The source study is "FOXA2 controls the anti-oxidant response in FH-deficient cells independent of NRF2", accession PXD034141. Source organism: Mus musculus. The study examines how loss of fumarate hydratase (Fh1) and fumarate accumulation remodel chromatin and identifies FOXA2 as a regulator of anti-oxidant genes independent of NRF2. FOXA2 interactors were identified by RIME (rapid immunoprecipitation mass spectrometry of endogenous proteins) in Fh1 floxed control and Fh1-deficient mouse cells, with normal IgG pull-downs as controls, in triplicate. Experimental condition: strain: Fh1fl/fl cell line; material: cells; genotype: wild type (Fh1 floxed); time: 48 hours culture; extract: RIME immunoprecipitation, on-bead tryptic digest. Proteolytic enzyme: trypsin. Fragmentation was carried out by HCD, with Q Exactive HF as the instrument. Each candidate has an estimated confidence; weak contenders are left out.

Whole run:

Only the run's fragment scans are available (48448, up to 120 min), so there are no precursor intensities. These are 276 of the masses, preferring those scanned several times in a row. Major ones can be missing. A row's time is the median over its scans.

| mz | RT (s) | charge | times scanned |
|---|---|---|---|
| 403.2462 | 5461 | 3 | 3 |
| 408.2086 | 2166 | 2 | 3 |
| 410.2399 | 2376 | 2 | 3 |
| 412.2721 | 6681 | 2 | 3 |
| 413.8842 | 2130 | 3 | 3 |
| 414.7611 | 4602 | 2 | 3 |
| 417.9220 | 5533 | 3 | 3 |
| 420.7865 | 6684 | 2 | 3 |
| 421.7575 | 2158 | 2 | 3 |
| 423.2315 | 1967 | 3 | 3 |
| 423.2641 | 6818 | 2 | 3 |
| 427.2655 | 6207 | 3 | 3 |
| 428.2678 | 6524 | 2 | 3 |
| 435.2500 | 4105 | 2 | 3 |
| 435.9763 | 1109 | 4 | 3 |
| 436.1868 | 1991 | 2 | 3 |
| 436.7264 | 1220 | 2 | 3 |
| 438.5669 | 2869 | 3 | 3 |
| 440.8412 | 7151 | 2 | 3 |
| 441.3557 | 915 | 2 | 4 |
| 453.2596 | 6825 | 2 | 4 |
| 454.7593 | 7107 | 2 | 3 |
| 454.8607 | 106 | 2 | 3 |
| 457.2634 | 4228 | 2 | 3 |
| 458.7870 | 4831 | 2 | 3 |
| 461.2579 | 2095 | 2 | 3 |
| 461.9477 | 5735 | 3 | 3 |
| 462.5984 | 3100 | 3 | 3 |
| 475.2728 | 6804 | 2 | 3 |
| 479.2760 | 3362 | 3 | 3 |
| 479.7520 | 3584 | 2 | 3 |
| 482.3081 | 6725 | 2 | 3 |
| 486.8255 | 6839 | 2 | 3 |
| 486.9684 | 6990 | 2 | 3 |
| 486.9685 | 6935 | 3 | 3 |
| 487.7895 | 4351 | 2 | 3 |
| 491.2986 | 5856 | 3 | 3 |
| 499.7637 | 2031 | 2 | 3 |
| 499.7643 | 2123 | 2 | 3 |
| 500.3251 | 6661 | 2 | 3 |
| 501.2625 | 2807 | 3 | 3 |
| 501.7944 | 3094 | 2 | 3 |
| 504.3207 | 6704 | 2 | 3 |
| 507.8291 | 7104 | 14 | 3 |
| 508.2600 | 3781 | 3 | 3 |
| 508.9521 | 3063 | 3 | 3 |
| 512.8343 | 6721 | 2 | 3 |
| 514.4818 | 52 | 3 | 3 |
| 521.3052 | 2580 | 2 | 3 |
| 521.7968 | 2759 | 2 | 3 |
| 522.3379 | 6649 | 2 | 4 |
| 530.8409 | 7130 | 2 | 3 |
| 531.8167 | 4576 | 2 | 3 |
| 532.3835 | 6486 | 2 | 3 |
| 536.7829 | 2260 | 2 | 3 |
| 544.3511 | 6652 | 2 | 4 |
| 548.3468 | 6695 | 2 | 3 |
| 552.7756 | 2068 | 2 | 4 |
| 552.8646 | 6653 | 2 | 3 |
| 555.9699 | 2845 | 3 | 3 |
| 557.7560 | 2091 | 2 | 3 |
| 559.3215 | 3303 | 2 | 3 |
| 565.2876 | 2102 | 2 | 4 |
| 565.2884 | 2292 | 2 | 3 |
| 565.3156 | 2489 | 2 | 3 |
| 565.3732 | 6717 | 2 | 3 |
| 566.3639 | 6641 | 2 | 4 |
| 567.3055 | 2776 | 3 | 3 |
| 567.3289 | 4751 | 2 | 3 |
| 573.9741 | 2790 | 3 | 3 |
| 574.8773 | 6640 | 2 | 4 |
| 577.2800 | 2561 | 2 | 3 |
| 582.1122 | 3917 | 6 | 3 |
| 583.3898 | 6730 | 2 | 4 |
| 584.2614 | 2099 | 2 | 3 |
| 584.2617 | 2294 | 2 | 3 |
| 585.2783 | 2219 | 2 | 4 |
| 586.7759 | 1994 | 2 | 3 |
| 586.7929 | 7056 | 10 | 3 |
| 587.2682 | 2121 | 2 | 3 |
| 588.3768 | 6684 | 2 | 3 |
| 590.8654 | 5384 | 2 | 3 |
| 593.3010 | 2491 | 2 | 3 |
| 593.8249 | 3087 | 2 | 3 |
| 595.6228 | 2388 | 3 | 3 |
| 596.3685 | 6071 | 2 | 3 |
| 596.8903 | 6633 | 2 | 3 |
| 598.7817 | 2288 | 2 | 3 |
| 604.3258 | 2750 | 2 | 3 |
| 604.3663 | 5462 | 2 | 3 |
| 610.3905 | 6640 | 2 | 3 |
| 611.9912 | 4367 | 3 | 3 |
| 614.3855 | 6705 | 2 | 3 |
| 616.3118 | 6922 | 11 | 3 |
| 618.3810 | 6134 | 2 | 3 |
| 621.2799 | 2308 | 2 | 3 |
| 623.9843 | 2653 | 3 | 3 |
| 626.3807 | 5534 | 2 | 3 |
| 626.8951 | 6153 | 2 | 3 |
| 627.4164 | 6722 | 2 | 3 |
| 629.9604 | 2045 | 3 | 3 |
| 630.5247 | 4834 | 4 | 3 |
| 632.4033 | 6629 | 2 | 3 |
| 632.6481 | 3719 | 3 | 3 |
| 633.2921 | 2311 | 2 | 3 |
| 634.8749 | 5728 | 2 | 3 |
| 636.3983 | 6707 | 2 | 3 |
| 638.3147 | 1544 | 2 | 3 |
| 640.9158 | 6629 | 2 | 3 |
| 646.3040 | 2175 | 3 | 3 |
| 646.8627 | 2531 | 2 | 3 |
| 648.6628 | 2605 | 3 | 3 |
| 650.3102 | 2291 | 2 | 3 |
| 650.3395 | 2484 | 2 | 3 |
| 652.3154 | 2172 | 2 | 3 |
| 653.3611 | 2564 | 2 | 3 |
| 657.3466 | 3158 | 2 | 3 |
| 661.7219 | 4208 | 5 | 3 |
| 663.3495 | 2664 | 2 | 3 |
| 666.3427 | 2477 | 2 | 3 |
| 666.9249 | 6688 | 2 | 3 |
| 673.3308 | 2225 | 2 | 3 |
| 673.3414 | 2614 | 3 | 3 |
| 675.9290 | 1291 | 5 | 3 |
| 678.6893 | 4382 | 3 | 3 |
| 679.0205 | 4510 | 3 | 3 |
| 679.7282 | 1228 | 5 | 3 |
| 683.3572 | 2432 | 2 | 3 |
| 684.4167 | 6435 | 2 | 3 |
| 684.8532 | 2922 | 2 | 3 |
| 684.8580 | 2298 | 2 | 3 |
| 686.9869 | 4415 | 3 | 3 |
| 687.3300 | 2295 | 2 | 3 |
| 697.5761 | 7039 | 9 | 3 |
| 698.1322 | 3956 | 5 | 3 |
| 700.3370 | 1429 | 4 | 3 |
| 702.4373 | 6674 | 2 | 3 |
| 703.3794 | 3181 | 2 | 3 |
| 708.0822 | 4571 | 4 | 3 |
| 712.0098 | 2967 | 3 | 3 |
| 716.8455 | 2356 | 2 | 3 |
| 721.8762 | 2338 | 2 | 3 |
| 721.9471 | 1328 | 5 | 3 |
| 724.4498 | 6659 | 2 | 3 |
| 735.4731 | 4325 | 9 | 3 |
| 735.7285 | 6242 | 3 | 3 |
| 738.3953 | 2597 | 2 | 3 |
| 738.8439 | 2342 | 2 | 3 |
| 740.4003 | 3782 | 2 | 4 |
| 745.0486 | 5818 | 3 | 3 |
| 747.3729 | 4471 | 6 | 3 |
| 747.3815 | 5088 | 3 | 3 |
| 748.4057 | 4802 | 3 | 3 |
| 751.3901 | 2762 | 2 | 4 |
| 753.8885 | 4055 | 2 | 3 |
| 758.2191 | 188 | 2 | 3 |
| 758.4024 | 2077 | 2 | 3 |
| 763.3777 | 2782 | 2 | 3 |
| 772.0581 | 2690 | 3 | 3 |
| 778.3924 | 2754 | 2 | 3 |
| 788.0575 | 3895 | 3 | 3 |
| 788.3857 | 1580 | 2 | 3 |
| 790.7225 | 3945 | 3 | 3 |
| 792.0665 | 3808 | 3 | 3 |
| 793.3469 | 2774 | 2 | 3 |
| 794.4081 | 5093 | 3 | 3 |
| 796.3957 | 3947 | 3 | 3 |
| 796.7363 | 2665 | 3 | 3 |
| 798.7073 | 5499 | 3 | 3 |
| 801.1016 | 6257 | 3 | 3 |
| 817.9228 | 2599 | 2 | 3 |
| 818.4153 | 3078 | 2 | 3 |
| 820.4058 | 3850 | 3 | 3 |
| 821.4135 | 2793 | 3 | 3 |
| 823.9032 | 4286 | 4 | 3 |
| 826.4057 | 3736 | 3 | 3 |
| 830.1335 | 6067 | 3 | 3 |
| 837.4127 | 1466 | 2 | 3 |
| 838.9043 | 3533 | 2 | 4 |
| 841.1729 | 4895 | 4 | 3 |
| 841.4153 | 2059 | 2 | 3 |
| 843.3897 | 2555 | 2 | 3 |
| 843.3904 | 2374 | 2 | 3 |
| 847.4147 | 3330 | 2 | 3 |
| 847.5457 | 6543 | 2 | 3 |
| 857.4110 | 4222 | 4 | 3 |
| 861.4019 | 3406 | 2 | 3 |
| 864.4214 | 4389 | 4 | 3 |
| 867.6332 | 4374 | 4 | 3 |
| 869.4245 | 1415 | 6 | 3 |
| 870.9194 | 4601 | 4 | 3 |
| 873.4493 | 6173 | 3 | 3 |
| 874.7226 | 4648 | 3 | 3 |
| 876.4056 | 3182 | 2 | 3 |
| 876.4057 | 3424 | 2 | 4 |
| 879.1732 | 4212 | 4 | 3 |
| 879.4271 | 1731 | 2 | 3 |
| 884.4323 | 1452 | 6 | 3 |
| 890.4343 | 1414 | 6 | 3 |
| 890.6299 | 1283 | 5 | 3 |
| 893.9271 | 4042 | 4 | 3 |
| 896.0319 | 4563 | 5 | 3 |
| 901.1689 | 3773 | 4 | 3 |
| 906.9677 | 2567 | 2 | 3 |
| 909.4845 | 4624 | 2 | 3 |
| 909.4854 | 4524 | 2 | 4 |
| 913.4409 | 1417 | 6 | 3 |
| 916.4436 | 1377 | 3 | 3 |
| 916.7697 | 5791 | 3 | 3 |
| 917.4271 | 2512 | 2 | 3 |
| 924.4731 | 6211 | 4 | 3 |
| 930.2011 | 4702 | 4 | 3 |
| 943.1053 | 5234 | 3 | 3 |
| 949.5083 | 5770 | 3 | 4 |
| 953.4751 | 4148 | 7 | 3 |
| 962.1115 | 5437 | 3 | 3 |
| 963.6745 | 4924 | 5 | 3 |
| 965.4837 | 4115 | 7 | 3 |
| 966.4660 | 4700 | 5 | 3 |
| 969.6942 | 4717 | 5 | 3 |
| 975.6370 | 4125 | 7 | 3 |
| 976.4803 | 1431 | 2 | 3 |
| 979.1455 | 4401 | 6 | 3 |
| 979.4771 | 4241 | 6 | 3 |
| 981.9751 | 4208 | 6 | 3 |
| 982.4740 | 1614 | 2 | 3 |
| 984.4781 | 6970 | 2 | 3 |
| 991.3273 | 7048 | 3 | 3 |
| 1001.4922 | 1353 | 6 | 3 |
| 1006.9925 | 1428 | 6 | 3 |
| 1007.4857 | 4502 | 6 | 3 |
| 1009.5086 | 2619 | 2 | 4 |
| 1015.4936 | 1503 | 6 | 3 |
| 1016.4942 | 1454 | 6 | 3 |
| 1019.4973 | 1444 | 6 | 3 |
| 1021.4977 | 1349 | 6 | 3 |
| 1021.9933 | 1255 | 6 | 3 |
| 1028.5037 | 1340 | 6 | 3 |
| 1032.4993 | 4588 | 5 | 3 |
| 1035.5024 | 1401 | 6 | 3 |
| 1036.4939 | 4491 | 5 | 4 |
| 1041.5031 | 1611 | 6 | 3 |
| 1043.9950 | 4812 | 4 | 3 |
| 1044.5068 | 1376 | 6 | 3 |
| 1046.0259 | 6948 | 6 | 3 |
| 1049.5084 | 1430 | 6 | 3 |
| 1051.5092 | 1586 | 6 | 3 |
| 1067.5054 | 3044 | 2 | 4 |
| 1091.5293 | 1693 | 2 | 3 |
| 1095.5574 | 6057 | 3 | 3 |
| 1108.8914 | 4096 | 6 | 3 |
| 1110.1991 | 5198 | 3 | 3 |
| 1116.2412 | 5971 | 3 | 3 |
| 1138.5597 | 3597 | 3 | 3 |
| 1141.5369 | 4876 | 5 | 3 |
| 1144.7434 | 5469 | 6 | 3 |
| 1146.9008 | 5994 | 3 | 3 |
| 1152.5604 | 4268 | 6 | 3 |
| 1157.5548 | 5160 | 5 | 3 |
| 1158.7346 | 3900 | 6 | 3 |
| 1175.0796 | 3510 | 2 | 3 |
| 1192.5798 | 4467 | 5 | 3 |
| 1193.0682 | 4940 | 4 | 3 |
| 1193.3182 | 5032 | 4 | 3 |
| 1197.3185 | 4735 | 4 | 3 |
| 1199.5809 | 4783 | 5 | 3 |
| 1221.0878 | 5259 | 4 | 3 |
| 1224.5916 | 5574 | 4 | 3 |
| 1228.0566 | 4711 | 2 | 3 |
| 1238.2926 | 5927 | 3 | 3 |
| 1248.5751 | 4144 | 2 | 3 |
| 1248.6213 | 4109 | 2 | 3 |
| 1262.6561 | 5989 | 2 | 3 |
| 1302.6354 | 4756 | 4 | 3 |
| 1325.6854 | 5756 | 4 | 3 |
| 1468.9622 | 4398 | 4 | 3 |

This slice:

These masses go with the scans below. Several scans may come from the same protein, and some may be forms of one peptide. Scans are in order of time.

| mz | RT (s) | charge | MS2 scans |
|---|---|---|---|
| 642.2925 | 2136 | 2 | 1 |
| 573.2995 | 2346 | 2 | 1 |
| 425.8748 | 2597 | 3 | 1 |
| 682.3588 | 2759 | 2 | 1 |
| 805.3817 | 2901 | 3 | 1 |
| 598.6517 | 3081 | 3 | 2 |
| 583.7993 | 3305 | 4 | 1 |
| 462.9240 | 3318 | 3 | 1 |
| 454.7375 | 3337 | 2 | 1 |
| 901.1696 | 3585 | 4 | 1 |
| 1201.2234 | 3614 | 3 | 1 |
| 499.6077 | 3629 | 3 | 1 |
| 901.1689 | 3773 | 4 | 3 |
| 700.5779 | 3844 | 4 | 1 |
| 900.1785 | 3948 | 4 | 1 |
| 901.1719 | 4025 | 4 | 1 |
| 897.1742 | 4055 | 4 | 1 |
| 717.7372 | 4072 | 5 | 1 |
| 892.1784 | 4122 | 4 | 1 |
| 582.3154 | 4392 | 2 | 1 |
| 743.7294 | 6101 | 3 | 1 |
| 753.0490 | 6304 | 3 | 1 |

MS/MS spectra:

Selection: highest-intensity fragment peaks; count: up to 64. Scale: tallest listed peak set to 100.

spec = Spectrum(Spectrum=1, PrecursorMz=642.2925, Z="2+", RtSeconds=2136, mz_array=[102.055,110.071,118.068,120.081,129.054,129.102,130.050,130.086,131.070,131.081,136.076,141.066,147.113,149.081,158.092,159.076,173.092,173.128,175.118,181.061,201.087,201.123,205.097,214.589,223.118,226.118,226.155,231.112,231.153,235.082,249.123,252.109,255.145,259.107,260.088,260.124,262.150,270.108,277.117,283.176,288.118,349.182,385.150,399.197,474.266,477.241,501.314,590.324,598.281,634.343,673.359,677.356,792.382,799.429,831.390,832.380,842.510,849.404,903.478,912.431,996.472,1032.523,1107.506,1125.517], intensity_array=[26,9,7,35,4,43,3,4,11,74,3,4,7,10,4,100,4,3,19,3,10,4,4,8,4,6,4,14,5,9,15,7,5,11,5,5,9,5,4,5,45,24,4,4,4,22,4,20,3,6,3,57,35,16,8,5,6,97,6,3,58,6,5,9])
Assigned peaks: 175.12 y1 +R, 262.15 y2 +S, 349.18 y3 +S, 477.24 y4 +Q, 590.32 y5 +L, 677.36 y6 +S, 792.38 y7 +N(+0.98), 849.40 y8 +G, 996.47 y9 +F, 1125.52 y10 +E, 159.08 b2 +SA, 288.12 b3 +E, 158.09 y1-NH3, 831.39 y8-H2O, 832.38 y8-NH3, 1107.51 y10-H2O, 141.07 b2-H2O, 270.11 b3-H2O, 131.08 a2, 260.12 a3, 173.09 internal AE-CO, 173.13 internal SL-CO, 201.09 internal AE, 201.12 internal SL, 205.10 internal FG, 249.12 internal EF-CO, 259.11 internal EF-H2O, 260.09 internal GN(+0.98)S, 277.12 internal EF, 102.06 immonium E, 120.08 immonium F
Suggested sequence: SAEFGN(+0.98)SLQSSR (very high, 99%)
Source protein: Keratin, type II cytoskeletal 80 (Krt80, Q0VBK2) (or a close relative), a common contaminant

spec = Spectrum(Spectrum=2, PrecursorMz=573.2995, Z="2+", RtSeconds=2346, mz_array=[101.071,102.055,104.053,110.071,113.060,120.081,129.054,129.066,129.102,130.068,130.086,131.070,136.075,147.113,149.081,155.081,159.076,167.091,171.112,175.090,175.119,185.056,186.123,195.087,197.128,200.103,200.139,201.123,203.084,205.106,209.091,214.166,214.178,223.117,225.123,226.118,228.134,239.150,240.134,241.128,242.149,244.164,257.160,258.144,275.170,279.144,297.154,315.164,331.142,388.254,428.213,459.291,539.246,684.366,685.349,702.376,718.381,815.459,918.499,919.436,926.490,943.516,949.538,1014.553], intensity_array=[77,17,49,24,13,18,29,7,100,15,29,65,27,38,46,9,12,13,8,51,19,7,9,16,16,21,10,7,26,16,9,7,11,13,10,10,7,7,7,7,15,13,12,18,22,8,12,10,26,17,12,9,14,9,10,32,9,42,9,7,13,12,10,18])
Assigned peaks: 147.11 y1 +K, 275.17 y2 +Q, 388.25 y3 +L, 459.29 y4 +A, 702.38 y6 +EN, 815.46 y7 +L, 943.52 y8 +Q, 1014.55 y9 +A, 203.08 b2 +MA, 331.14 b3 +Q, 129.10 y1-H2O, 130.09 y1-NH3, 257.16 y2-H2O, 258.14 y2-NH3, 684.37 y6-H2O, 685.35 y6-NH3, 926.49 y8-NH3, 175.09 a2, 428.21 internal LENA, 101.07 immonium Q, 102.06 immonium E, 104.05 immonium M
Suggested sequence: MAQLENALQK (very high, 99%)
Source protein: Keratin, type II cytoskeletal 80 (Krt80, Q0VBK2) (or a close relative), a common contaminant

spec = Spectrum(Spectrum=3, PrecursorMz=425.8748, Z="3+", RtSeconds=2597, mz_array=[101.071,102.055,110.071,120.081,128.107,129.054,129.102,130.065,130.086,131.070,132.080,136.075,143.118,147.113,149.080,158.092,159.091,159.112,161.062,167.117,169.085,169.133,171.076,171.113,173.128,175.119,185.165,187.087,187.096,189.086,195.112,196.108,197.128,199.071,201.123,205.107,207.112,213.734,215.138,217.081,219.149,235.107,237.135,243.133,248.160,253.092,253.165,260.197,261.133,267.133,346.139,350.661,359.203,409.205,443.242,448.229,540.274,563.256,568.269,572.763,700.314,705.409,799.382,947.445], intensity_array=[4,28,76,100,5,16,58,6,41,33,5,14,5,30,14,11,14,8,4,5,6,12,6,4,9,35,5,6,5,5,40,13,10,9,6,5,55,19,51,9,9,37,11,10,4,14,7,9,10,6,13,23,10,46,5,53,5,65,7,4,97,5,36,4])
Assigned peaks: 175.12 y1 +R, 448.23 y3 +SW, 563.26 y4 +D, 700.31 y5 +H, 350.66 y5++, 799.38 y6 +V, 243.13 b2 +LE, 158.09 y1-NH3, 572.76 y9-H2O++, 215.14 a2, 189.09 internal ES-CO, 199.07 internal ES-H2O, 207.11 internal SF-CO, 217.08 internal ES, 235.11 internal SF, 237.14 internal VH, 253.09 internal HD, 102.06 immonium E, 110.07 immonium H, 120.08 immonium F, 159.09 immonium W
Suggested sequence: LESFVHDSWR (very high, 99%)
Source protein: Large ribosomal subunit protein uL30-like 1 (Rpl7l1, Q9D8M4)

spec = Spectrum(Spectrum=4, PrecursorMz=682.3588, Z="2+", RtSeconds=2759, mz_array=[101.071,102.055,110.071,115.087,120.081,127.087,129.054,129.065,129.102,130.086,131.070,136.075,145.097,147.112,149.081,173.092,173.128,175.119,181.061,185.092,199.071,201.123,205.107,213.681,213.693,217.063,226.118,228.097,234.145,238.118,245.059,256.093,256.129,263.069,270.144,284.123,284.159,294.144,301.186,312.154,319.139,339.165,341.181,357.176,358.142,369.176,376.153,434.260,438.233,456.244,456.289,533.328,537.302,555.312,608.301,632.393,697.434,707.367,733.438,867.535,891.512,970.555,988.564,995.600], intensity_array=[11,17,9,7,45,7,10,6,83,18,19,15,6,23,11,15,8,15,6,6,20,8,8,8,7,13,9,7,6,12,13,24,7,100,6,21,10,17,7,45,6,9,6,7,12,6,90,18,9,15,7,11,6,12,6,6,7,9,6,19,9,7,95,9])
Assigned peaks: 147.11 y1 +K, 434.26 y4 +STV, 533.33 y5 +V, 632.39 y6 +V, 733.44 y7 +T, 891.51 y9 +SA, 988.56 y10 +P, 263.07 b2 +M(+15.99)D, 376.15 b3 +L, 129.10 y1-H2O, 130.09 y1-NH3, 970.56 y10-H2O, 199.07 b2-CH4SO, 245.06 b2-H2O, 312.15 b3-CH4SO, 358.14 b3-H2O, 238.12 internal PSA-H2O, 256.13 internal PSA, 357.18 internal PSAT, 456.24 internal PSATV, 555.31 internal PSATVV
Suggested sequence: M(+15.99)DLPSATVVSTVK (very high, 99%)
Source protein: Keratin, type II cytoskeletal 80 (Krt80, Q0VBK2) (or a close relative), a common contaminant

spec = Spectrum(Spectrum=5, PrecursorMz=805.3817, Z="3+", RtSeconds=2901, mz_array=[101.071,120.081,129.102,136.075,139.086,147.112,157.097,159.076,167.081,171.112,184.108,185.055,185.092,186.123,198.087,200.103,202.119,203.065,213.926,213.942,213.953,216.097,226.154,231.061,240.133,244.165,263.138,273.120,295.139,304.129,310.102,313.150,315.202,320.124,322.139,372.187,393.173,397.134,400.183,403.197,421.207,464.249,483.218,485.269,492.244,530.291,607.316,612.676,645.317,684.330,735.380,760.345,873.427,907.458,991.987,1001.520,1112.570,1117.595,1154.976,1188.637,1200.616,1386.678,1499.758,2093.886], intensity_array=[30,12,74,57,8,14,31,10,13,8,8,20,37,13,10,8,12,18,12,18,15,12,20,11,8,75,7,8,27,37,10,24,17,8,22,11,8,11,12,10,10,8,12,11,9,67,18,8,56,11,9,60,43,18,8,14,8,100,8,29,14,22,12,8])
Assigned peaks: 147.11 y1 +K, 244.17 y2 +P, 315.20 y3 +A, 530.29 y5 +SQ, 645.32 y6 +D, 760.35 y7 +N(+0.98), 873.43 y8 +L, 1001.52 y9 +K, 1200.62 y11 +AQ, 1386.68 y13 +GE, 1499.76 y14 +L, 231.06 b2 +DD, 129.10 y1-H2O, 226.15 y2-H2O, 991.99 y19-NH3++, 310.10 b3-H2O, 397.13 b4-H2O, 203.07 a2, 295.14 internal PSQ-H2O, 313.15 internal PSQ, 400.18 internal PSQS, 485.27 internal QKLN(+0.98), 101.07 immonium Q
Suggested sequence: DDPSQSAN(+0.98)VLGEAQKLN(+0.98)DSQAPK (low, 45%); or DDPSQSANVLGEAQKLN(+0.98)DSQAPK with an M+1 precursor (very low, 35%); or DDPSQ(+0.98)SANVLGEAQKLN(+0.98)DSQAPK (very low, 20%)
Source protein: Immunoglobulin G-binding protein A (spa, P38507, Staphylococcus aureus), a common contaminant

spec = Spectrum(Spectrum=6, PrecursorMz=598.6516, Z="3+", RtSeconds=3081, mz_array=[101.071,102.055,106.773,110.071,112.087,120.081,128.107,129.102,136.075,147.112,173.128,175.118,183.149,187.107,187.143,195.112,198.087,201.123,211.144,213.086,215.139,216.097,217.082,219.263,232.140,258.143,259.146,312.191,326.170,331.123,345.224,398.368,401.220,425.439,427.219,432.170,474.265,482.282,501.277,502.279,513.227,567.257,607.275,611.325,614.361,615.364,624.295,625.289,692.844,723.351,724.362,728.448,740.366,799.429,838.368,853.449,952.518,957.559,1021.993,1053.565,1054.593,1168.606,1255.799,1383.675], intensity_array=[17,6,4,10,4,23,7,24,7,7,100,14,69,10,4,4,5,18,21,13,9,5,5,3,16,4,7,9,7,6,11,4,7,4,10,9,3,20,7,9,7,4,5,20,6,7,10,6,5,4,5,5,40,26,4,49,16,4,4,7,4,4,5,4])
Assigned peaks: 175.12 y1 +R, 232.14 y2 +G, 345.22 y3 +L, 482.28 y4 +H, 611.33 y5 +E, 740.37 y6 +E, 853.45 y7 +I, 952.52 y8 +V, 1053.57 y9 +T, 1383.68 y12 +TDN, 201.12 b2 +TV, 173.13 a2, 183.15 internal PL-CO, 187.14 internal LT-CO, 198.09 internal NT-H2O, 211.14 internal PL, 215.14 internal LT, 216.10 internal NT, 217.08 internal TD, 312.19 internal PLT, 331.12 internal TDN, 427.22 internal PLTD, 432.17 internal TDNT, 102.06 immonium E, 110.07 immonium H, 112.09 immonium R-NH3
Suggested sequence: TVPLTDNTVIEEHLGR (very high, 99%)
Source protein: Large ribosomal subunit protein uL30-like 1 (Rpl7l1, Q9D8M4)

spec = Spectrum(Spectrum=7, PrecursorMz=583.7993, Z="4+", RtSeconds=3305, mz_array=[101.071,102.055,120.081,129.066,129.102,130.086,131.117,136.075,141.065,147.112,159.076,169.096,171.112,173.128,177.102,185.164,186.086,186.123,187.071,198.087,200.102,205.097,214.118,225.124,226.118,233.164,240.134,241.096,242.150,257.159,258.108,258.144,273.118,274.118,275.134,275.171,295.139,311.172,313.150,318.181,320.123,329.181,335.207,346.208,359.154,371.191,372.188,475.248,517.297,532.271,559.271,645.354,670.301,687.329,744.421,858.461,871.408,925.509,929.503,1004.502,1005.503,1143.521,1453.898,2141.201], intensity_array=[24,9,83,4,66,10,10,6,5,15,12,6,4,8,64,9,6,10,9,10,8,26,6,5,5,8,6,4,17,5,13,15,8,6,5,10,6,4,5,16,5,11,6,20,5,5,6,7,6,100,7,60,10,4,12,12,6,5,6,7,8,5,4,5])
Assigned peaks: 147.11 y1 +K, 275.17 y2 +Q, 346.21 y3 +A, 475.25 y4 +E, 532.27 y5 +G, 645.35 y6 +L, 744.42 y7 +V, 858.46 y8 +N, 929.50 y9 +A, 205.10 b2 +GF, 318.18 b3 +I, 1004.50 b9, 129.10 y1-H2O, 130.09 y1-NH3, 257.16 y2-H2O, 258.14 y2-NH3, 329.18 y3-NH3, 177.10 a2, 141.07 internal SA-H2O, 159.08 internal SA, 171.11 internal LG, 186.09 internal AN, 186.12 internal NV-CO, 187.07 internal GE, 200.10 internal AQ, 214.12 internal NV, 242.15 internal IQ, 258.11 internal GEA, 273.12 internal SAN, 295.14 internal PSQ-H2O, 313.15 internal PSQ, 359.15 internal KDD, 371.19 internal LGEA, 372.19 internal SANV, 101.07 immonium Q, 102.06 immonium E, 120.08 immonium F, 1005.50 b9 13C
Suggested sequence: GFIQSLKDDPSQSANVLGEAQK (very high, 99%)
Source protein: Immunoglobulin G-binding protein A (spa, P38507, Staphylococcus aureus), a common contaminant

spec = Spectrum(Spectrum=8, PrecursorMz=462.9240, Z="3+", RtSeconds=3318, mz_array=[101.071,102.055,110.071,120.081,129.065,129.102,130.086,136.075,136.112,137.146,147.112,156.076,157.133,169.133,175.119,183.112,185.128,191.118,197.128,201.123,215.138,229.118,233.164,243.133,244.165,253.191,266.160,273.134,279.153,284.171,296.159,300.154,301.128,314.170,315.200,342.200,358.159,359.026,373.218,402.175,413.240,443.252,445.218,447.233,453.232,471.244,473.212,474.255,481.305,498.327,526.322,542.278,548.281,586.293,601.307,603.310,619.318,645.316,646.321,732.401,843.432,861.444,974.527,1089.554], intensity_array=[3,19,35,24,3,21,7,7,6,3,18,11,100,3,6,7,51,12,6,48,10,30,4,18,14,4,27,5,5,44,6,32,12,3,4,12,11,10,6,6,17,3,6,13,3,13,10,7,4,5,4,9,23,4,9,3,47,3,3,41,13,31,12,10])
Assigned peaks: 147.11 y1 +K, 284.17 y2 +H, 447.23 y3 +Y, 548.28 y4 +T, 619.32 y5 +A, 732.40 y6 +I, 861.44 y7 +E, 974.53 y8 +I, 1089.55 y9 +D, 185.13 b2 +LA, 413.24 b4 +LD, 526.32 b5 +I, 129.10 y1-H2O, 130.09 y1-NH3, 266.16 y2-H2O, 601.31 y5-H2O, 843.43 y7-H2O, 157.13 a2, 498.33 a5, 201.12 internal LD-CO, 215.14 internal IE-CO, 229.12 internal LD, 243.13 internal IE, 273.13 internal YH-CO, 296.16 internal EIA-H2O, 300.15 internal ALD, 301.13 internal YH, 314.17 internal EIA, 342.20 internal LDI, 358.16 internal DIE, 402.18 internal TYH, 471.24 internal LDIE, 473.21 internal ATYH, 102.06 immonium E, 110.07 immonium H, 136.08 immonium Y
Suggested sequence: LALDIEIATYHK (very high, 99%)
Source protein: Keratin, type II cytoskeletal 80 (Krt80, Q0VBK2) (or a close relative), a common contaminant

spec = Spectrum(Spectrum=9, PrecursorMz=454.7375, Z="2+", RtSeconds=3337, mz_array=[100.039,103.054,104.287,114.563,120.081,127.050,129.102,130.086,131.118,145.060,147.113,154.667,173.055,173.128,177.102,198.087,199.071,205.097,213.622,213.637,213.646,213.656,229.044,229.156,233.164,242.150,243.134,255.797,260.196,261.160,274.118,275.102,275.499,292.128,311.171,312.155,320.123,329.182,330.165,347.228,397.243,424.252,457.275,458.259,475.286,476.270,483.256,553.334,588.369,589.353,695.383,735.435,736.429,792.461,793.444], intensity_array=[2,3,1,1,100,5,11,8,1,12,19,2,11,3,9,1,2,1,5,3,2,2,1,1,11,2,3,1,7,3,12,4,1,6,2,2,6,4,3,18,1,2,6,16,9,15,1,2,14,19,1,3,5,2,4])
Assigned peaks: 147.11 y1 +K, 260.20 y2 +L, 347.23 y3 +S, 476.27 y4 +Q(+0.98), 589.35 y5 +I, 736.43 y6 +F, 793.44 y7 +G, 173.06 b2 +N(+0.98)G, 320.12 b3 +F, 129.10 y1-H2O, 130.09 y1-NH3, 458.26 y4-H2O, 145.06 a2, 292.13 a3, 177.10 internal GF-CO, 205.10 internal GF, 233.16 internal FI-CO, 243.13 internal IQ(+0.98), 261.16 internal FI, 312.16 internal IQ(+0.98)S-H2O, 330.17 internal IQ(+0.98)S, 120.08 immonium F
Suggested sequence: N(+0.98)GFIQ(+0.98)SLK (moderate, 80%); or N(+0.98)GFIQSLK with an M+1 precursor (very low, 20%)
Deamidation and a 13C precursor both add about 1 Da.
Source protein: Immunoglobulin G-binding protein A (spa, P38507, Staphylococcus aureus), a common contaminant

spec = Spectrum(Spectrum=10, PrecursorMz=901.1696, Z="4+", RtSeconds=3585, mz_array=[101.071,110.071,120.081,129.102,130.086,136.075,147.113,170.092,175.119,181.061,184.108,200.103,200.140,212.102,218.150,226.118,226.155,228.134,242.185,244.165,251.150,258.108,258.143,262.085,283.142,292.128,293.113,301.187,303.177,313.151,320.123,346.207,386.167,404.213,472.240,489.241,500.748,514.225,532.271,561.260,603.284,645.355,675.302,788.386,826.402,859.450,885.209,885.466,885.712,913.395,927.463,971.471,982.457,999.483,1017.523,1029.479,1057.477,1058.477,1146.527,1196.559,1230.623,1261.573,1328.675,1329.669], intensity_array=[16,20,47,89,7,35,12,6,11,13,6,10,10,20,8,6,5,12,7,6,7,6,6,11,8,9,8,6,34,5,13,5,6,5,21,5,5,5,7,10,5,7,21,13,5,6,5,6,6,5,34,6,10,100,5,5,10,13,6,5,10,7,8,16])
Assigned peaks: 175.12 y1 +R, 303.18 y2 +Q, 561.26 y4 +EE, 675.30 y5 +N, 788.39 y6 +L, 999.48 y8 +PN, 1146.53 y9 +M(+15.99), 258.11 b3 +ADA, 386.17 b4 +Q, 514.23 b5 +Q, 1261.57 b11, 1058.48 b18++, 1057.48 b27+++, 982.46 y8-NH3, 1196.56 y10-CH4SO, 101.07 immonium Q, 120.08 immonium F, 136.08 immonium Y
Suggested sequence: ADAQQNKFN(+0.98)KDQQ(+0.98)SAFYEILNM(+15.99)PNLNEEQR (very low, 15%); or ADAQQN(+0.98)KFNKDQQ(+0.98)SAFYEILNM(+15.99)PNLNEEQR (very low, 15%); or ADAQQNKFN(+0.98)KDQ(+0.98)QSAFYEILNM(+15.99)PNLNEEQR (very low, 15%); or ADAQQN(+0.98)KFNKDQ(+0.98)QSAFYEILNM(+15.99)PNLNEEQR (very low, 10%); or other (low, 45%)
The peaks do not settle the modification site.
Source protein: Immunoglobulin G-binding protein A (spa, P38507, Staphylococcus aureus), a common contaminant, if the peptide is right

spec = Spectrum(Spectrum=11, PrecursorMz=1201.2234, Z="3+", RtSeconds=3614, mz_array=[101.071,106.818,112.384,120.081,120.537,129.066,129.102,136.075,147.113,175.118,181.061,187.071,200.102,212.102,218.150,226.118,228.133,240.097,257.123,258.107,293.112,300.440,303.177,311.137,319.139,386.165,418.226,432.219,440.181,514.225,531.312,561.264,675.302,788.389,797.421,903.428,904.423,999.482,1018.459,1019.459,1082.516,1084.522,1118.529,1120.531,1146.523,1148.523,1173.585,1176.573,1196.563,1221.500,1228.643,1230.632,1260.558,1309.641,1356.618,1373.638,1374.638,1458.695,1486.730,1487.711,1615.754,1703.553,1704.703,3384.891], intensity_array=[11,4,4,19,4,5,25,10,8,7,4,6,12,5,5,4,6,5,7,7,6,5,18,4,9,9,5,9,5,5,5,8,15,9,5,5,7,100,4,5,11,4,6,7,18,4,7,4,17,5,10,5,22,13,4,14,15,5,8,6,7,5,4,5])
Assigned peaks: 175.12 y1 +R, 303.18 y2 +Q, 432.22 y3 +E, 561.26 y4 +E, 675.30 y5 +N, 788.39 y6 +L, 999.48 y8 +PN, 1146.52 y9 +M(+15.99), 1260.56 y10 +N, 1373.64 y11 +L, 1486.73 y12 +I, 1615.75 y13 +E, 187.07 b2 +AD, 258.11 b3 +A, 386.17 b4 +Q, 514.23 b5 +Q, 903.43 b8 +NKF, 1018.46 b9 +N(+0.98), 1082.52 y9-CH4SO, 1196.56 y10-CH4SO, 1309.64 y11-CH4SO, 1356.62 y11-NH3, 240.10 b3-H2O, 200.10 internal AQ, 212.10 internal PN, 228.13 internal LN, 257.12 internal QQ, 293.11 internal YE, 311.14 internal FY, 440.18 internal FYE, 101.07 immonium Q, 120.08 immonium F, 136.08 immonium Y, 1019.46 b9 13C, 1374.64 y11 13C
Suggested sequence: ADAQQNKFN(+0.98)KDQQSAFYEILNM(+15.99)PNLNEEQR with an M+1 precursor (low, 50%); or ADAQQNKFN(+0.98)KDQQ(+0.98)SAFYEILNM(+15.99)PNLNEEQR (very low, 20%); or ADAQQNKFN(+0.98)KDQ(+0.98)QSAFYEILNM(+15.99)PNLNEEQR (very low, 20%); or other (very low, 10%)
Source protein: Immunoglobulin G-binding protein A (spa, P38507, Staphylococcus aureus), a common contaminant

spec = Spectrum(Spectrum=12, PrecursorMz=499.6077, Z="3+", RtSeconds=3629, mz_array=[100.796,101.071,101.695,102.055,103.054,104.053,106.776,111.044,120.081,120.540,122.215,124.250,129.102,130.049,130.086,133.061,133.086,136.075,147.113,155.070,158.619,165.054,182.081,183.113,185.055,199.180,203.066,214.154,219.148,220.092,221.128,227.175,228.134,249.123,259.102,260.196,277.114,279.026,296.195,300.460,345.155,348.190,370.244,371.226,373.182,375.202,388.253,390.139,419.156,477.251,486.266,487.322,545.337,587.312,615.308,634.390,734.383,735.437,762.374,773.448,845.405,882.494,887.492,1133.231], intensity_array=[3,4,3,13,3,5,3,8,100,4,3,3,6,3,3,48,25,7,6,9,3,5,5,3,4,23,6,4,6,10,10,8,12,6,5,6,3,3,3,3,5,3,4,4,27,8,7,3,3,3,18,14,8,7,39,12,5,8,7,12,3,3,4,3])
Assigned peaks: 147.11 y1 +K, 260.20 y2 +L, 388.25 y3 +Q, 487.32 y4 +V, 634.39 y5 +F, 735.44 y6 +T, 373.18 b3 +RTD, 486.27 b4 +L, 615.31 b5 +E, 762.37 b6 +F, 129.10 y1-H2O, 130.09 y1-NH3, 370.24 y3-H2O, 371.23 y3-NH3, 845.41 b7-H2O, 587.31 a5, 734.38 a6, 221.13 internal FT-CO, 228.13 internal VQ, 249.12 internal FT, 348.19 internal TFV, 375.20 internal FVQ, 101.07 immonium Q, 102.06 immonium E, 120.08 immonium F
Suggested sequence: RTDLEFTFVQLK (very high, 99%)
Source protein: Keratin, type II cytoskeletal 80 (Krt80, Q0VBK2) (or a close relative), a common contaminant

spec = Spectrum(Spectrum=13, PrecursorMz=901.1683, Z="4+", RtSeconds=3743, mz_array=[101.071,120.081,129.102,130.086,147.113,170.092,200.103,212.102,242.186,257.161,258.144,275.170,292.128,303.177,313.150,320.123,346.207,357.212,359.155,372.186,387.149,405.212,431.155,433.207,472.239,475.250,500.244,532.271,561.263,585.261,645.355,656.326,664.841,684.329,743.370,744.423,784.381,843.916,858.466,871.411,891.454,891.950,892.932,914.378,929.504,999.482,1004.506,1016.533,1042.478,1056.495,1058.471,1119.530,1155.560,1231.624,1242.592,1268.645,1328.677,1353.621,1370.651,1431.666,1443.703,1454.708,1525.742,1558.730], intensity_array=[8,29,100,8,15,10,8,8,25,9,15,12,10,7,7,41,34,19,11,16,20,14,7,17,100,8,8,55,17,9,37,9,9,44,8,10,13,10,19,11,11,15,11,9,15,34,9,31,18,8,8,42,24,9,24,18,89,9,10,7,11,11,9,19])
Assigned peaks: 303.18 y2 +QR, 561.26 y4 +EE, 999.48 y8, 500.24 y8++, 1042.48 y17++, 387.15 b4, 1058.47 b18++, 359.16 a4, 101.07 immonium Q, 120.08 immonium F
Suggested sequence: ADAQ(+0.98)QN(+0.98)KFNKDQQSAFYEILNM(+15.99)PNLNEEQR (very low, 10%); or ADAQ(+0.98)QNKFN(+0.98)KDQQSAFYEILNM(+15.99)PNLNEEQR (very low, 10%); or ADAQ(+0.98)QNKFNKDQQ(+0.98)SAFYEILNM(+15.99)PNLNEEQR (very low, 5%); or ADAQ(+0.98)QNKFNKDQ(+0.98)QSAFYEILNM(+15.99)PNLNEEQR (very low, 5%); or other (moderate, 70%)
The peaks do not settle the modification site.
Source protein: Immunoglobulin G-binding protein A (spa, P38507, Staphylococcus aureus), a common contaminant, if the peptide is right

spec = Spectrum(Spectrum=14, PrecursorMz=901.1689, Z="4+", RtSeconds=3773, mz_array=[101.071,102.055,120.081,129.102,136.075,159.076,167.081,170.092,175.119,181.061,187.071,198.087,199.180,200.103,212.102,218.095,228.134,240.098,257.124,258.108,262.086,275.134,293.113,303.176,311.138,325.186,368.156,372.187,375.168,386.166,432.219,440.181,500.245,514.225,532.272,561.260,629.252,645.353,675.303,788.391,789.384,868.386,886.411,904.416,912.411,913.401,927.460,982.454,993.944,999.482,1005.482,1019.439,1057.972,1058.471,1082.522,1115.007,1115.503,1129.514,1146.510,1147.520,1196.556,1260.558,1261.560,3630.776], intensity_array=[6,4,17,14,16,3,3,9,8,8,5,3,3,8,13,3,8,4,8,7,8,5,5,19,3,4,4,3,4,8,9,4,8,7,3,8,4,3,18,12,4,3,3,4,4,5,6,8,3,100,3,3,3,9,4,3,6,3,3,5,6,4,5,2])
Assigned peaks: 175.12 y1 +R, 303.18 y2 +Q, 432.22 y3 +E, 561.26 y4 +E, 675.30 y5 +N, 788.39 y6 +L, 999.48 y8 +PN, 500.25 y8++, 1146.51 y9 +M(+15.99), 1260.56 y10 +N, 187.07 b2 +AD, 258.11 b3 +A, 386.17 b4 +Q, 514.23 b5 +Q, 629.25 b6 +N(+0.98), 904.42 b8 +KF, 1019.44 b9 +N(+0.98), 912.41 b16++, 993.94 b17++ +Y, 1058.47 b18++ +E, 1115.01 b19++ +I, 868.39 b22+++ +LNM(+15.99), 982.45 y8-NH3, 1082.52 y9-CH4SO, 1196.56 y10-CH4SO, 240.10 b3-H2O, 368.16 b4-H2O, 886.41 b8-H2O, 1129.51 b10-H2O, 159.08 a2, 200.10 internal AQ, 212.10 internal PN, 228.13 internal LN, 257.12 internal QQ, 262.09 internal NM(+15.99), 293.11 internal YE, 311.14 internal FY, 325.19 internal PNL, 372.19 internal QN(+0.98)K, 375.17 internal LNM(+15.99), 440.18 internal FYE, 101.07 immonium Q, 102.06 immonium E, 120.08 immonium F, 136.08 immonium Y, 1115.50 b19++ 13C, 1261.56 y10 13C
Suggested sequence: ADAQQN(+0.98)KFN(+0.98)KDQQSAFYEILNM(+15.99)PNLNEEQR (high, 90%)
Source protein: Immunoglobulin G-binding protein A (spa, P38507, Staphylococcus aureus), a common contaminant

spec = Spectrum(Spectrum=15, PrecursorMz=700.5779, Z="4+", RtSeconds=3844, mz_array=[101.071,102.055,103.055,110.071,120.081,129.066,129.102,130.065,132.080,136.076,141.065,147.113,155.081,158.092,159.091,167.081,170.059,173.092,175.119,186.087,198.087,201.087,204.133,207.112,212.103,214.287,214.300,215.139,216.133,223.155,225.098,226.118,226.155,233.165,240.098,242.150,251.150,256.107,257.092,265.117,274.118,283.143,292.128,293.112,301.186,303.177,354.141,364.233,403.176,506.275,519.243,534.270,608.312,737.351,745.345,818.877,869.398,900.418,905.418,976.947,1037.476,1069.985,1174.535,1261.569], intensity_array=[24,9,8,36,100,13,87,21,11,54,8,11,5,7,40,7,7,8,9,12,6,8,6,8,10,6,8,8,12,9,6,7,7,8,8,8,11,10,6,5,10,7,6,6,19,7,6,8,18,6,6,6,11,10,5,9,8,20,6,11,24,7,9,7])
Assigned peaks: 175.12 y1 +R, 608.31 y5, 737.35 y6 +E, 900.42 y7 +Y, 1037.48 y8 +H, 519.24 y8++, 1174.54 y9 +H, 1261.57 y10 +S, 745.35 y12++ +DL, 818.88 y13++ +F, 869.40 y14++ +T, 976.95 y17++ +GSA, 274.12 b2 +WS, 534.27 b4 +FL, 158.09 y1-NH3, 256.11 b2-H2O, 403.18 b3-H2O, 506.28 a4, 155.08 internal AT-H2O, 173.09 internal AT, 186.09 internal QG, 225.10 internal SH, 242.15 internal LQ, 265.12 internal YE-CO, 293.11 internal YE, 101.07 immonium Q, 102.06 immonium E, 110.07 immonium H, 120.08 immonium F, 136.08 immonium Y, 159.09 immonium W
Suggested sequence: WSFLQGQGSATFDLSHHYETFQGR (very high, 99%)
Source protein: Keratin, type II cytoskeletal 80 (Krt80, Q0VBK2) (or a close relative), a common contaminant

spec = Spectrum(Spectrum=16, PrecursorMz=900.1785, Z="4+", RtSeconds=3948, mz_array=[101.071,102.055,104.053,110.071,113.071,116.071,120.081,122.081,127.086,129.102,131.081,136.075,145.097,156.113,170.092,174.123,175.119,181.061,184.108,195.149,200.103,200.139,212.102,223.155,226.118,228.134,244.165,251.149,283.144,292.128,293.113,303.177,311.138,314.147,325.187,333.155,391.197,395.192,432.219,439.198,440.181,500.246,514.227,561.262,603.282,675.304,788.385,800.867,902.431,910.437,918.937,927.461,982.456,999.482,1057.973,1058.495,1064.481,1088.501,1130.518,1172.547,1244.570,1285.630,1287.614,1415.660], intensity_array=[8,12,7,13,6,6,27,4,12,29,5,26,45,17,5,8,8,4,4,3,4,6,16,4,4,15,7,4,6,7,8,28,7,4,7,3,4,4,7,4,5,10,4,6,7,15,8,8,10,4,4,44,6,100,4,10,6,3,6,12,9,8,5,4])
Assigned peaks: 175.12 y1 +R, 303.18 y2 +Q, 432.22 y3 +E, 561.26 y4 +E, 675.30 y5 +N, 788.39 y6 +L, 902.43 y7 +N, 999.48 y8 +P, 500.25 y8++, 1130.52 y9 +M, 1244.57 y10 +N, 514.23 b5, 1064.48 b18++, 982.46 y8-NH3, 800.87 b14-NH3++, 184.11 internal PN-CO, 200.10 internal AQ, 200.14 internal LN-CO, 212.10 internal PN, 228.13 internal LN, 283.14 internal FY-CO, 293.11 internal YE, 311.14 internal FY, 325.19 internal PNL, 440.18 internal FYE, 101.07 immonium Q, 102.06 immonium E, 104.05 immonium M, 120.08 immonium F, 136.08 immonium Y
Suggested sequence: ADAQQNKFNKD(+14.02)QQSAFYEILNMPNLNEEQR (very low, 15%); or ADAQQNKFNK(+14.02)DQQSAFYEILNMPNLNEEQR (very low, 10%); or ADAQQNK(+14.02)FNKDQQSAFYEILNMPNLNEEQR (very low, 10%); or other (moderate, 65%)
The peaks do not settle the modification site.
Source protein: Immunoglobulin G-binding protein A (spa, P38507, Staphylococcus aureus), a common contaminant, if the peptide is right

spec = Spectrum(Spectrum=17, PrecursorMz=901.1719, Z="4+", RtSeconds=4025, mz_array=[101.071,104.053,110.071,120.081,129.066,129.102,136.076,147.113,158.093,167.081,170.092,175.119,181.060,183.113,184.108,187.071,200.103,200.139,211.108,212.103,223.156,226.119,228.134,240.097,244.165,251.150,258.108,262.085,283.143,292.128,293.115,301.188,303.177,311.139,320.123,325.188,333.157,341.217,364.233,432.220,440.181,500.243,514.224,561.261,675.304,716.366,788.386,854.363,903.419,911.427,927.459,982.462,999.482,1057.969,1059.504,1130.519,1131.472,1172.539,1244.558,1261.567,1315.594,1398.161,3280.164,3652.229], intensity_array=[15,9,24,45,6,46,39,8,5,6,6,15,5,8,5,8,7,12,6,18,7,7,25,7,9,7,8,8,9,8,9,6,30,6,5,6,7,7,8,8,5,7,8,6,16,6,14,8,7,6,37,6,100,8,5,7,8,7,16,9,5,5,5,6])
Assigned peaks: 175.12 y1 +R, 303.18 y2 +Q, 432.22 y3 +E, 561.26 y4 +E, 675.30 y5 +N, 788.39 y6 +L, 999.48 y8 +PN, 500.24 y8++, 187.07 b2 +AD, 258.11 b3 +A, 514.22 b5 +QQ, 903.42 b8 +NKF, 1261.57 b11 +N(+0.98)KD, 1057.97 b18++, 158.09 y1-NH3, 982.46 y8-NH3, 240.10 b3-H2O, 1244.56 b11-NH3, 184.11 internal PN-CO, 200.10 internal AQ, 200.14 internal LN-CO, 212.10 internal PN, 228.13 internal LN, 262.09 internal NM(+15.99), 283.14 internal FY-CO, 293.12 internal YE, 311.14 internal FY, 325.19 internal PNL, 341.22 internal ILN, 440.18 internal FYE, 101.07 immonium Q, 104.05 immonium M, 120.08 immonium F, 136.08 immonium Y
Suggested sequence: ADAQQNKFN(+0.98)KDQQSAFYEILNM(+15.99)PNLNEEQR with an M+1 precursor (moderate, 65%); or ADAQQNKFNKDQQSAFYEILN(+0.98)M(+15.99)PNLNEEQR with an M+1 precursor (very low, 10%); or ADAQQNKFN(+0.98)KDQQSAFYEILN(+0.98)M(+15.99)PNLNEEQR (very low, 5%); or other (very low, 20%)
Deamidation and a 13C precursor both add about 1 Da.
Source protein: Immunoglobulin G-binding protein A (spa, P38507, Staphylococcus aureus), a common contaminant

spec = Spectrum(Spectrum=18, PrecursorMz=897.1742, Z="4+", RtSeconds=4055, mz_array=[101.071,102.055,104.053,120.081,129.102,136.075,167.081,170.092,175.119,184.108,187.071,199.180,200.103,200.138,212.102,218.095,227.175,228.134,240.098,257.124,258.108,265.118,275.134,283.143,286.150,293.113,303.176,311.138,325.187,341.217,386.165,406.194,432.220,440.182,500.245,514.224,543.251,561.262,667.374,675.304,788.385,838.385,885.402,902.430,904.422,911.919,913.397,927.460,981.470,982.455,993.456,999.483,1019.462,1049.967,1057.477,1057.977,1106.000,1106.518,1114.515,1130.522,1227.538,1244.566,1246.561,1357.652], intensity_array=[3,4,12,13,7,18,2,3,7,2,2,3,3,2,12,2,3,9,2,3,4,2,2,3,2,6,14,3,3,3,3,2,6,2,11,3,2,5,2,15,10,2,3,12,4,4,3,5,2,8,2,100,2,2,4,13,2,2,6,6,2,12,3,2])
Assigned peaks: 175.12 y1 +R, 303.18 y2 +Q, 432.22 y3 +E, 561.26 y4 +E, 675.30 y5 +N, 788.39 y6 +L, 902.43 y7 +N, 999.48 y8 +P, 500.25 y8++, 1130.52 y9 +M, 1244.57 y10 +N, 1357.65 y11 +L, 187.07 b2 +AD, 258.11 b3 +A, 386.17 b4 +Q, 904.42 b8, 838.39 b15++, 911.92 b16++ +F, 993.46 b17++ +Y, 1057.98 b18++ +E, 1114.52 b19++ +I, 286.15 y2-NH3, 543.25 y4-H2O, 885.40 y7-NH3, 981.47 y8-H2O, 982.46 y8-NH3, 1227.54 y10-NH3, 240.10 b3-H2O, 1106.00 b19-NH3++, 184.11 internal PN-CO, 199.18 internal IL-CO, 200.10 internal AQ, 200.14 internal LN-CO, 212.10 internal PN, 227.18 internal IL, 228.13 internal LN, 257.12 internal QQ, 265.12 internal YE-CO, 283.14 internal FY-CO, 293.11 internal YE, 311.14 internal FY, 325.19 internal PNL, 341.22 internal ILN, 406.19 internal YEI, 440.18 internal FYE, 101.07 immonium Q, 102.06 immonium E, 104.05 immonium M, 120.08 immonium F, 136.08 immonium Y
Suggested sequence: ADAQQ(+0.98)NKFNKDQQSAFYEILNMPNLNEEQR with an M+1 precursor (high, 90%)
Source protein: Immunoglobulin G-binding protein A (spa, P38507, Staphylococcus aureus), a common contaminant

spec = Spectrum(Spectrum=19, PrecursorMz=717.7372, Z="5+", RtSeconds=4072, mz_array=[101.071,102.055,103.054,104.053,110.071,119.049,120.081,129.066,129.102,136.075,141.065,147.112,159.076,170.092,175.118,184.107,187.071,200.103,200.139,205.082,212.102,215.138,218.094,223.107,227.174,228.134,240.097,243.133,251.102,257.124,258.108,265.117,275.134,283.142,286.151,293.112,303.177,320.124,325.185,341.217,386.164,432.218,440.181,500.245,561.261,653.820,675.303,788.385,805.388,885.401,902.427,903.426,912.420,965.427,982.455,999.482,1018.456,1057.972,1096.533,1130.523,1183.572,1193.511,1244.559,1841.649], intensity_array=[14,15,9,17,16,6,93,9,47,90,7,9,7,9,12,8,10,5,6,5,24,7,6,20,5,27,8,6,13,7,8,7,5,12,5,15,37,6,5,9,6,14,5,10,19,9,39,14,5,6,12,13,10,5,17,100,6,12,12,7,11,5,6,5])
Compared with scan 14, the neutral mass is about 17.00 Da lighter. The peaks in common include scan 14's y1, y2, y3, y4, y5, y6, y8 and y8++.
Assigned peaks: 175.12 y1 +R, 303.18 y2 +Q, 432.22 y3 +E, 561.26 y4 +E, 675.30 y5 +N, 788.39 y6 +L, 902.43 y7 +N, 999.48 y8 +P, 500.25 y8++, 1130.52 y9 +M, 1244.56 y10 +N, 187.07 b2 +AD, 258.11 b3 +A, 386.16 b4 +Q, 903.43 b8, 1018.46 b9 +N(+0.98), 1057.97 b18++, 286.15 y2-NH3, 885.40 y7-NH3, 982.46 y8-NH3, 240.10 b3-H2O, 159.08 a2, 184.11 internal PN-CO, 200.10 internal AQ, 200.14 internal LN-CO, 212.10 internal PN, 215.14 internal EI-CO, 227.17 internal IL, 228.13 internal LN, 243.13 internal EI, 257.12 internal QQ, 265.12 internal YE-CO, 293.11 internal YE, 325.19 internal PNL, 341.22 internal ILN, 440.18 internal FYE, 101.07 immonium Q, 102.06 immonium E, 104.05 immonium M, 120.08 immonium F, 136.08 immonium Y
Suggested sequence: ADAQQNKFN(+0.98)KDQQSAFYEILNMPNLNEEQR (moderate, 65%); or ADAQQN(+0.98)KFNKDQQSAFYEILNMPNLNEEQR (very low, 20%); or ADAQQ(+0.98)NKFNKDQQSAFYEILNMPNLNEEQR (very low, 5%)
The peaks do not settle the modification site.
Source protein: Immunoglobulin G-binding protein A (spa, P38507, Staphylococcus aureus), a common contaminant

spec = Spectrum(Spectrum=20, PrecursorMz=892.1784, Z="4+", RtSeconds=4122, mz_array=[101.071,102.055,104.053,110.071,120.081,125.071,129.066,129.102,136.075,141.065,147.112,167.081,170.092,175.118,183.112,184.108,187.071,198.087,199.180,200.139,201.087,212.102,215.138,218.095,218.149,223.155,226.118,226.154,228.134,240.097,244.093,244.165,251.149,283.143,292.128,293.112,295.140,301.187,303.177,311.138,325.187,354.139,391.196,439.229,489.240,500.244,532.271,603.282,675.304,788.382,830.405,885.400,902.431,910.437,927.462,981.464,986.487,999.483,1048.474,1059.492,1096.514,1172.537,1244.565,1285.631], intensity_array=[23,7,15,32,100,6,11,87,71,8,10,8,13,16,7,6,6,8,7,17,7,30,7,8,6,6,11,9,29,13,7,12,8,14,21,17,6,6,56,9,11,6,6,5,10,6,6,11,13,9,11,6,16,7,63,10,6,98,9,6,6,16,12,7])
Assigned peaks: 175.12 y1 +R, 303.18 y2 +Q, 675.30 y5 +NEE, 788.38 y6 +L, 902.43 y7 +N, 999.48 y8 +P, 500.24 y8++, 1244.57 y10 +NM, 187.07 b2 +AD, 1048.47 b18++, 885.40 y7-NH3, 981.46 y8-H2O, 240.10 b3-H2O, 184.11 internal PN-CO, 200.14 internal LN-CO, 212.10 internal PN, 226.12 internal KD(-18.01), 228.13 internal LN, 244.09 internal NE, 283.14 internal FY-CO, 293.11 internal YE, 311.14 internal FY, 325.19 internal PNL, 354.14 internal D(-18.01)QQ, 439.23 internal PNLN, 101.07 immonium Q, 102.06 immonium E, 104.05 immonium M, 120.08 immonium F, 136.08 immonium Y
Suggested sequence: ADAQQNKFNKD(-18.01)QQSAFYEILNMPNLNEEQR (very low, 10%); or AD(-18.01)AQQNKFNKDQQSAFYEILNMPNLNEEQR (very low, 10%); or ADAQQNKFNKDQQS(-18.01)AFYEILNMPNLNEEQR (very low, 5%); or other (moderate, 75%)
The peaks do not settle the modification site.
Source protein: Immunoglobulin G-binding protein A (spa, P38507, Staphylococcus aureus), a common contaminant, if the peptide is right

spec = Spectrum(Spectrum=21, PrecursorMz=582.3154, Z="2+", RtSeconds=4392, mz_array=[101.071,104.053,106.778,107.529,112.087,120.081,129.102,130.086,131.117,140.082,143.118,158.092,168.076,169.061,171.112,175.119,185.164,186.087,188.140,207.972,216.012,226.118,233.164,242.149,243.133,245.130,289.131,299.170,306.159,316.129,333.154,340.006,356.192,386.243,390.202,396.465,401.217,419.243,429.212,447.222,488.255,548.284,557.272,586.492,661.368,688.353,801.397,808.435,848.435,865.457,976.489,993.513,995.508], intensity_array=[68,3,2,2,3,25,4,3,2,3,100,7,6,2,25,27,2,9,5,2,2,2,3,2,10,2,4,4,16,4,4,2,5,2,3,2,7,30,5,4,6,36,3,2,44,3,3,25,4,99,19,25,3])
Assigned peaks: 175.12 y1 +R, 306.16 y2 +M, 419.24 y3 +L, 548.28 y4 +E, 661.37 y5 +L, 808.44 y6 +F, 865.46 y7 +G, 993.51 y8 +Q, 171.11 b2 +GL, 299.17 b3 +Q, 356.19 b4 +G, 158.09 y1-NH3, 289.13 y2-NH3, 848.44 y7-NH3, 976.49 y8-NH3, 488.26 y8-H2O++, 143.12 a2, 186.09 internal QG, 242.15 internal LQ, 243.13 internal LE, 245.13 internal LM, 333.15 internal QGF, 390.20 internal FLE, 447.22 internal GFLE, 101.07 immonium Q, 104.05 immonium M, 112.09 immonium R-NH3, 120.08 immonium F
Suggested sequence: GLQGFLELMR (very high, 99%)
Source protein: Keratin, type II cytoskeletal 80 (Krt80, Q0VBK2) (or a close relative), a common contaminant

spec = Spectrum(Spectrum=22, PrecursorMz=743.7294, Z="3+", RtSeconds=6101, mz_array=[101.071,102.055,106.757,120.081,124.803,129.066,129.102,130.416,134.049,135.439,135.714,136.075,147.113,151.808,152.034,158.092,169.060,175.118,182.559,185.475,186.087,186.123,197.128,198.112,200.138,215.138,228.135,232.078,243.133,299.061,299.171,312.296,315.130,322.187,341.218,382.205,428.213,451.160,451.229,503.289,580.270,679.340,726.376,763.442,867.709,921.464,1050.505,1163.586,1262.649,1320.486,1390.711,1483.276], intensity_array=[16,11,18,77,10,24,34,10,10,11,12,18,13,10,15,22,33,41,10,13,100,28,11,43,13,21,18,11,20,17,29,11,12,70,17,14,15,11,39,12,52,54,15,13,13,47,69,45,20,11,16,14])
Assigned peaks: 175.12 y1 +R, 322.19 y2 +F, 451.23 y3 +E, 580.27 y4 +E, 679.34 y5 +V, 921.46 y6 +K(+114.03), 1050.51 y7 +E, 1163.59 y8 +L, 1262.65 y9 +V, 1390.71 y10 +Q, 186.09 b2 +GQ, 299.17 b3 +L, 428.21 b4 +E, 726.38 b7 +ANL, 169.06 b2-NH3, 158.09 a2, 200.14 internal NL-CO, 215.14 internal LE-CO, 228.14 internal NL, 243.13 internal LE, 315.13 internal EAN, 341.22 internal NLL, 101.07 immonium Q, 102.06 immonium E, 120.08 immonium F
Suggested sequence: GQLEANLLQVLEK(+114.03)VEEFR (high, 90%)
Source protein: Keratin, type II cytoskeletal 80 (Krt80, Q0VBK2) (or a close relative), a common contaminant

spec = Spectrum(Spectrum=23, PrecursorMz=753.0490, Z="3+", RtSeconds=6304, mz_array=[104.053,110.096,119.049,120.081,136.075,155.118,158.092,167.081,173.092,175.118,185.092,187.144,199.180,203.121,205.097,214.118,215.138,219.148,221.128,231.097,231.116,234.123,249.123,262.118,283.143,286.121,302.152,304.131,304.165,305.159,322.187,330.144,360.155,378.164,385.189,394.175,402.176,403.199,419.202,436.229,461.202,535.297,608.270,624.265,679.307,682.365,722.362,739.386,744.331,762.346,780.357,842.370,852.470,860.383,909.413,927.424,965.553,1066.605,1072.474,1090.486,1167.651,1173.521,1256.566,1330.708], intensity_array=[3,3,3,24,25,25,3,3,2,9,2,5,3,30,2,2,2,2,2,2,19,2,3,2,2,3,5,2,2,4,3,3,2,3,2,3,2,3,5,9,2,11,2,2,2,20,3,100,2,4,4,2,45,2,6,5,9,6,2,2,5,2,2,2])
Assigned peaks: 175.12 y1 +R, 322.19 y2 +F, 436.23 y3 +N, 535.30 y4 +V, 682.37 y5 +F, 739.39 y6 +G, 852.47 y7 +L, 965.55 y8 +L, 1066.61 y9 +T, 1167.65 y10 +T, 1330.71 y11 +Y, 231.12 b2 +VM, 302.15 b3 +A, 403.20 b4 +T, 780.36 b7 +FTE, 927.42 b8 +F, 1090.49 b9 +Y, 158.09 y1-NH3, 305.16 y2-NH3, 419.20 y3-NH3, 722.36 y6-NH3, 385.19 b4-H2O, 762.35 b7-H2O, 909.41 b8-H2O, 1072.47 b9-H2O, 1173.52 b10-H2O, 203.12 a2, 173.09 internal AT, 187.14 internal TL-CO, 205.10 internal GF, 214.12 internal VN, 215.14 internal TL, 221.13 internal TF-CO, 231.10 internal TE, 234.12 internal NF-CO, 249.12 internal TF, 262.12 internal NF, 286.12 internal MAT-H2O, 304.13 internal MAT, 304.17 internal GFV, 360.16 internal FTE-H2O, 378.16 internal FTE, 104.05 immonium M, 120.08 immonium F, 136.08 immonium Y
Suggested sequence: VMATFTEFYTTLLGFVNFR (very high, 99%)
Source protein: Pescadillo homolog (Pes1, Q9EQ61)

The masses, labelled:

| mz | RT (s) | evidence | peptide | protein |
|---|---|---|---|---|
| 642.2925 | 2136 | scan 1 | SAEFGN(+0.98)SLQSSR | Krt80 (or a close relative), a contaminant |
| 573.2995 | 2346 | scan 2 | MAQLENALQK | Krt80 (or a close relative), a contaminant |
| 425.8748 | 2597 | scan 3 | LESFVHDSWR | Rpl7l1 |
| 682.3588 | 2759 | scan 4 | M(+15.99)DLPSATVVSTVK | Krt80 (or a close relative), a contaminant |
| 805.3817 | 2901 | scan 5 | DDPSQSAN(+0.98)VLGEAQKLN(+0.98)DSQAPK (modification uncertain) | spa of Staphylococcus aureus, a contaminant |
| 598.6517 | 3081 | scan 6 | TVPLTDNTVIEEHLGR | Rpl7l1 |
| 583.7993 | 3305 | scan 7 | GFIQSLKDDPSQSANVLGEAQK | spa of Staphylococcus aureus, a contaminant |
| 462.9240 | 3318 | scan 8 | LALDIEIATYHK | Krt80 (or a close relative), a contaminant |
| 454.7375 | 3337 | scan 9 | N(+0.98)GFIQ(+0.98)SLK (uncertain) | spa of Staphylococcus aureus, a contaminant |
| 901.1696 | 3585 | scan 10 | ADAQQNKFN(+0.98)KDQQ(+0.98)SAFYEILNM(+15.99)PNLNEEQR (only a guess) | spa of Staphylococcus aureus, a contaminant, if the peptide is right |
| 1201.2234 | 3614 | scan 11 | ADAQQNKFN(+0.98)KDQQSAFYEILNM(+15.99)PNLNEEQR with an M+1 precursor (modification uncertain) | spa of Staphylococcus aureus, a contaminant |
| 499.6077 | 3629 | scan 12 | RTDLEFTFVQLK | Krt80 (or a close relative), a contaminant |
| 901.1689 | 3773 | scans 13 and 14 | ADAQQN(+0.98)KFN(+0.98)KDQQSAFYEILNM(+15.99)PNLNEEQR | spa of Staphylococcus aureus, a contaminant |
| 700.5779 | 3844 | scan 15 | WSFLQGQGSATFDLSHHYETFQGR | Krt80 (or a close relative), a contaminant |
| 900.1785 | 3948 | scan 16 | ADAQQNKFNKD(+14.02)QQSAFYEILNMPNLNEEQR (only a guess) | spa of Staphylococcus aureus, a contaminant, if the peptide is right |
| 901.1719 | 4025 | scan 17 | ADAQQNKFN(+0.98)KDQQSAFYEILNM(+15.99)PNLNEEQR with an M+1 precursor (uncertain) | spa of Staphylococcus aureus, a contaminant |
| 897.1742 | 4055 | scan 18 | ADAQQ(+0.98)NKFNKDQQSAFYEILNMPNLNEEQR with an M+1 precursor | spa of Staphylococcus aureus, a contaminant |
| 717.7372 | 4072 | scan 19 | ADAQQNKFN(+0.98)KDQQSAFYEILNMPNLNEEQR (site uncertain) | spa of Staphylococcus aureus, a contaminant |
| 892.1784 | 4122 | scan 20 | ADAQQNKFNKD(-18.01)QQSAFYEILNMPNLNEEQR (only a guess) | spa of Staphylococcus aureus, a contaminant, if the peptide is right |
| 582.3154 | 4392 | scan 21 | GLQGFLELMR | Krt80 (or a close relative), a contaminant |
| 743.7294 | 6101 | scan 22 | GQLEANLLQVLEK(+114.03)VEEFR | Krt80 (or a close relative), a contaminant |
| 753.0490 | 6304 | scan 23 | VMATFTEFYTTLLGFVNFR | Pes1 |

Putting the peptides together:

- Scans 1, 2, 4, 8, 12, 15, 21 and 22: 8 peptides of Keratin, type II cytoskeletal 80 (Krt80, Q0VBK2), a common contaminant. These scans cover residues 115-138, 151-168, 178-189, 208-217, 285-296, 345-354, 374-385 and 394-406 of its 452 residues.
- Scans 3 and 6: 2 peptides of Large ribosomal subunit protein uL30-like 1 (Rpl7l1, Q9D8M4). These scans cover residues 52-61 and 164-179 of its 246 residues.
- Scans 5, 7, 9, 11, 14, 17, 18 and 19: 4 peptides of Immunoglobulin G-binding protein A (spa, P38507, Staphylococcus aureus), a common contaminant. These scans cover residues 62-122 of its 508 residues. Scans 10, 13, 16 and 20 may belong here too.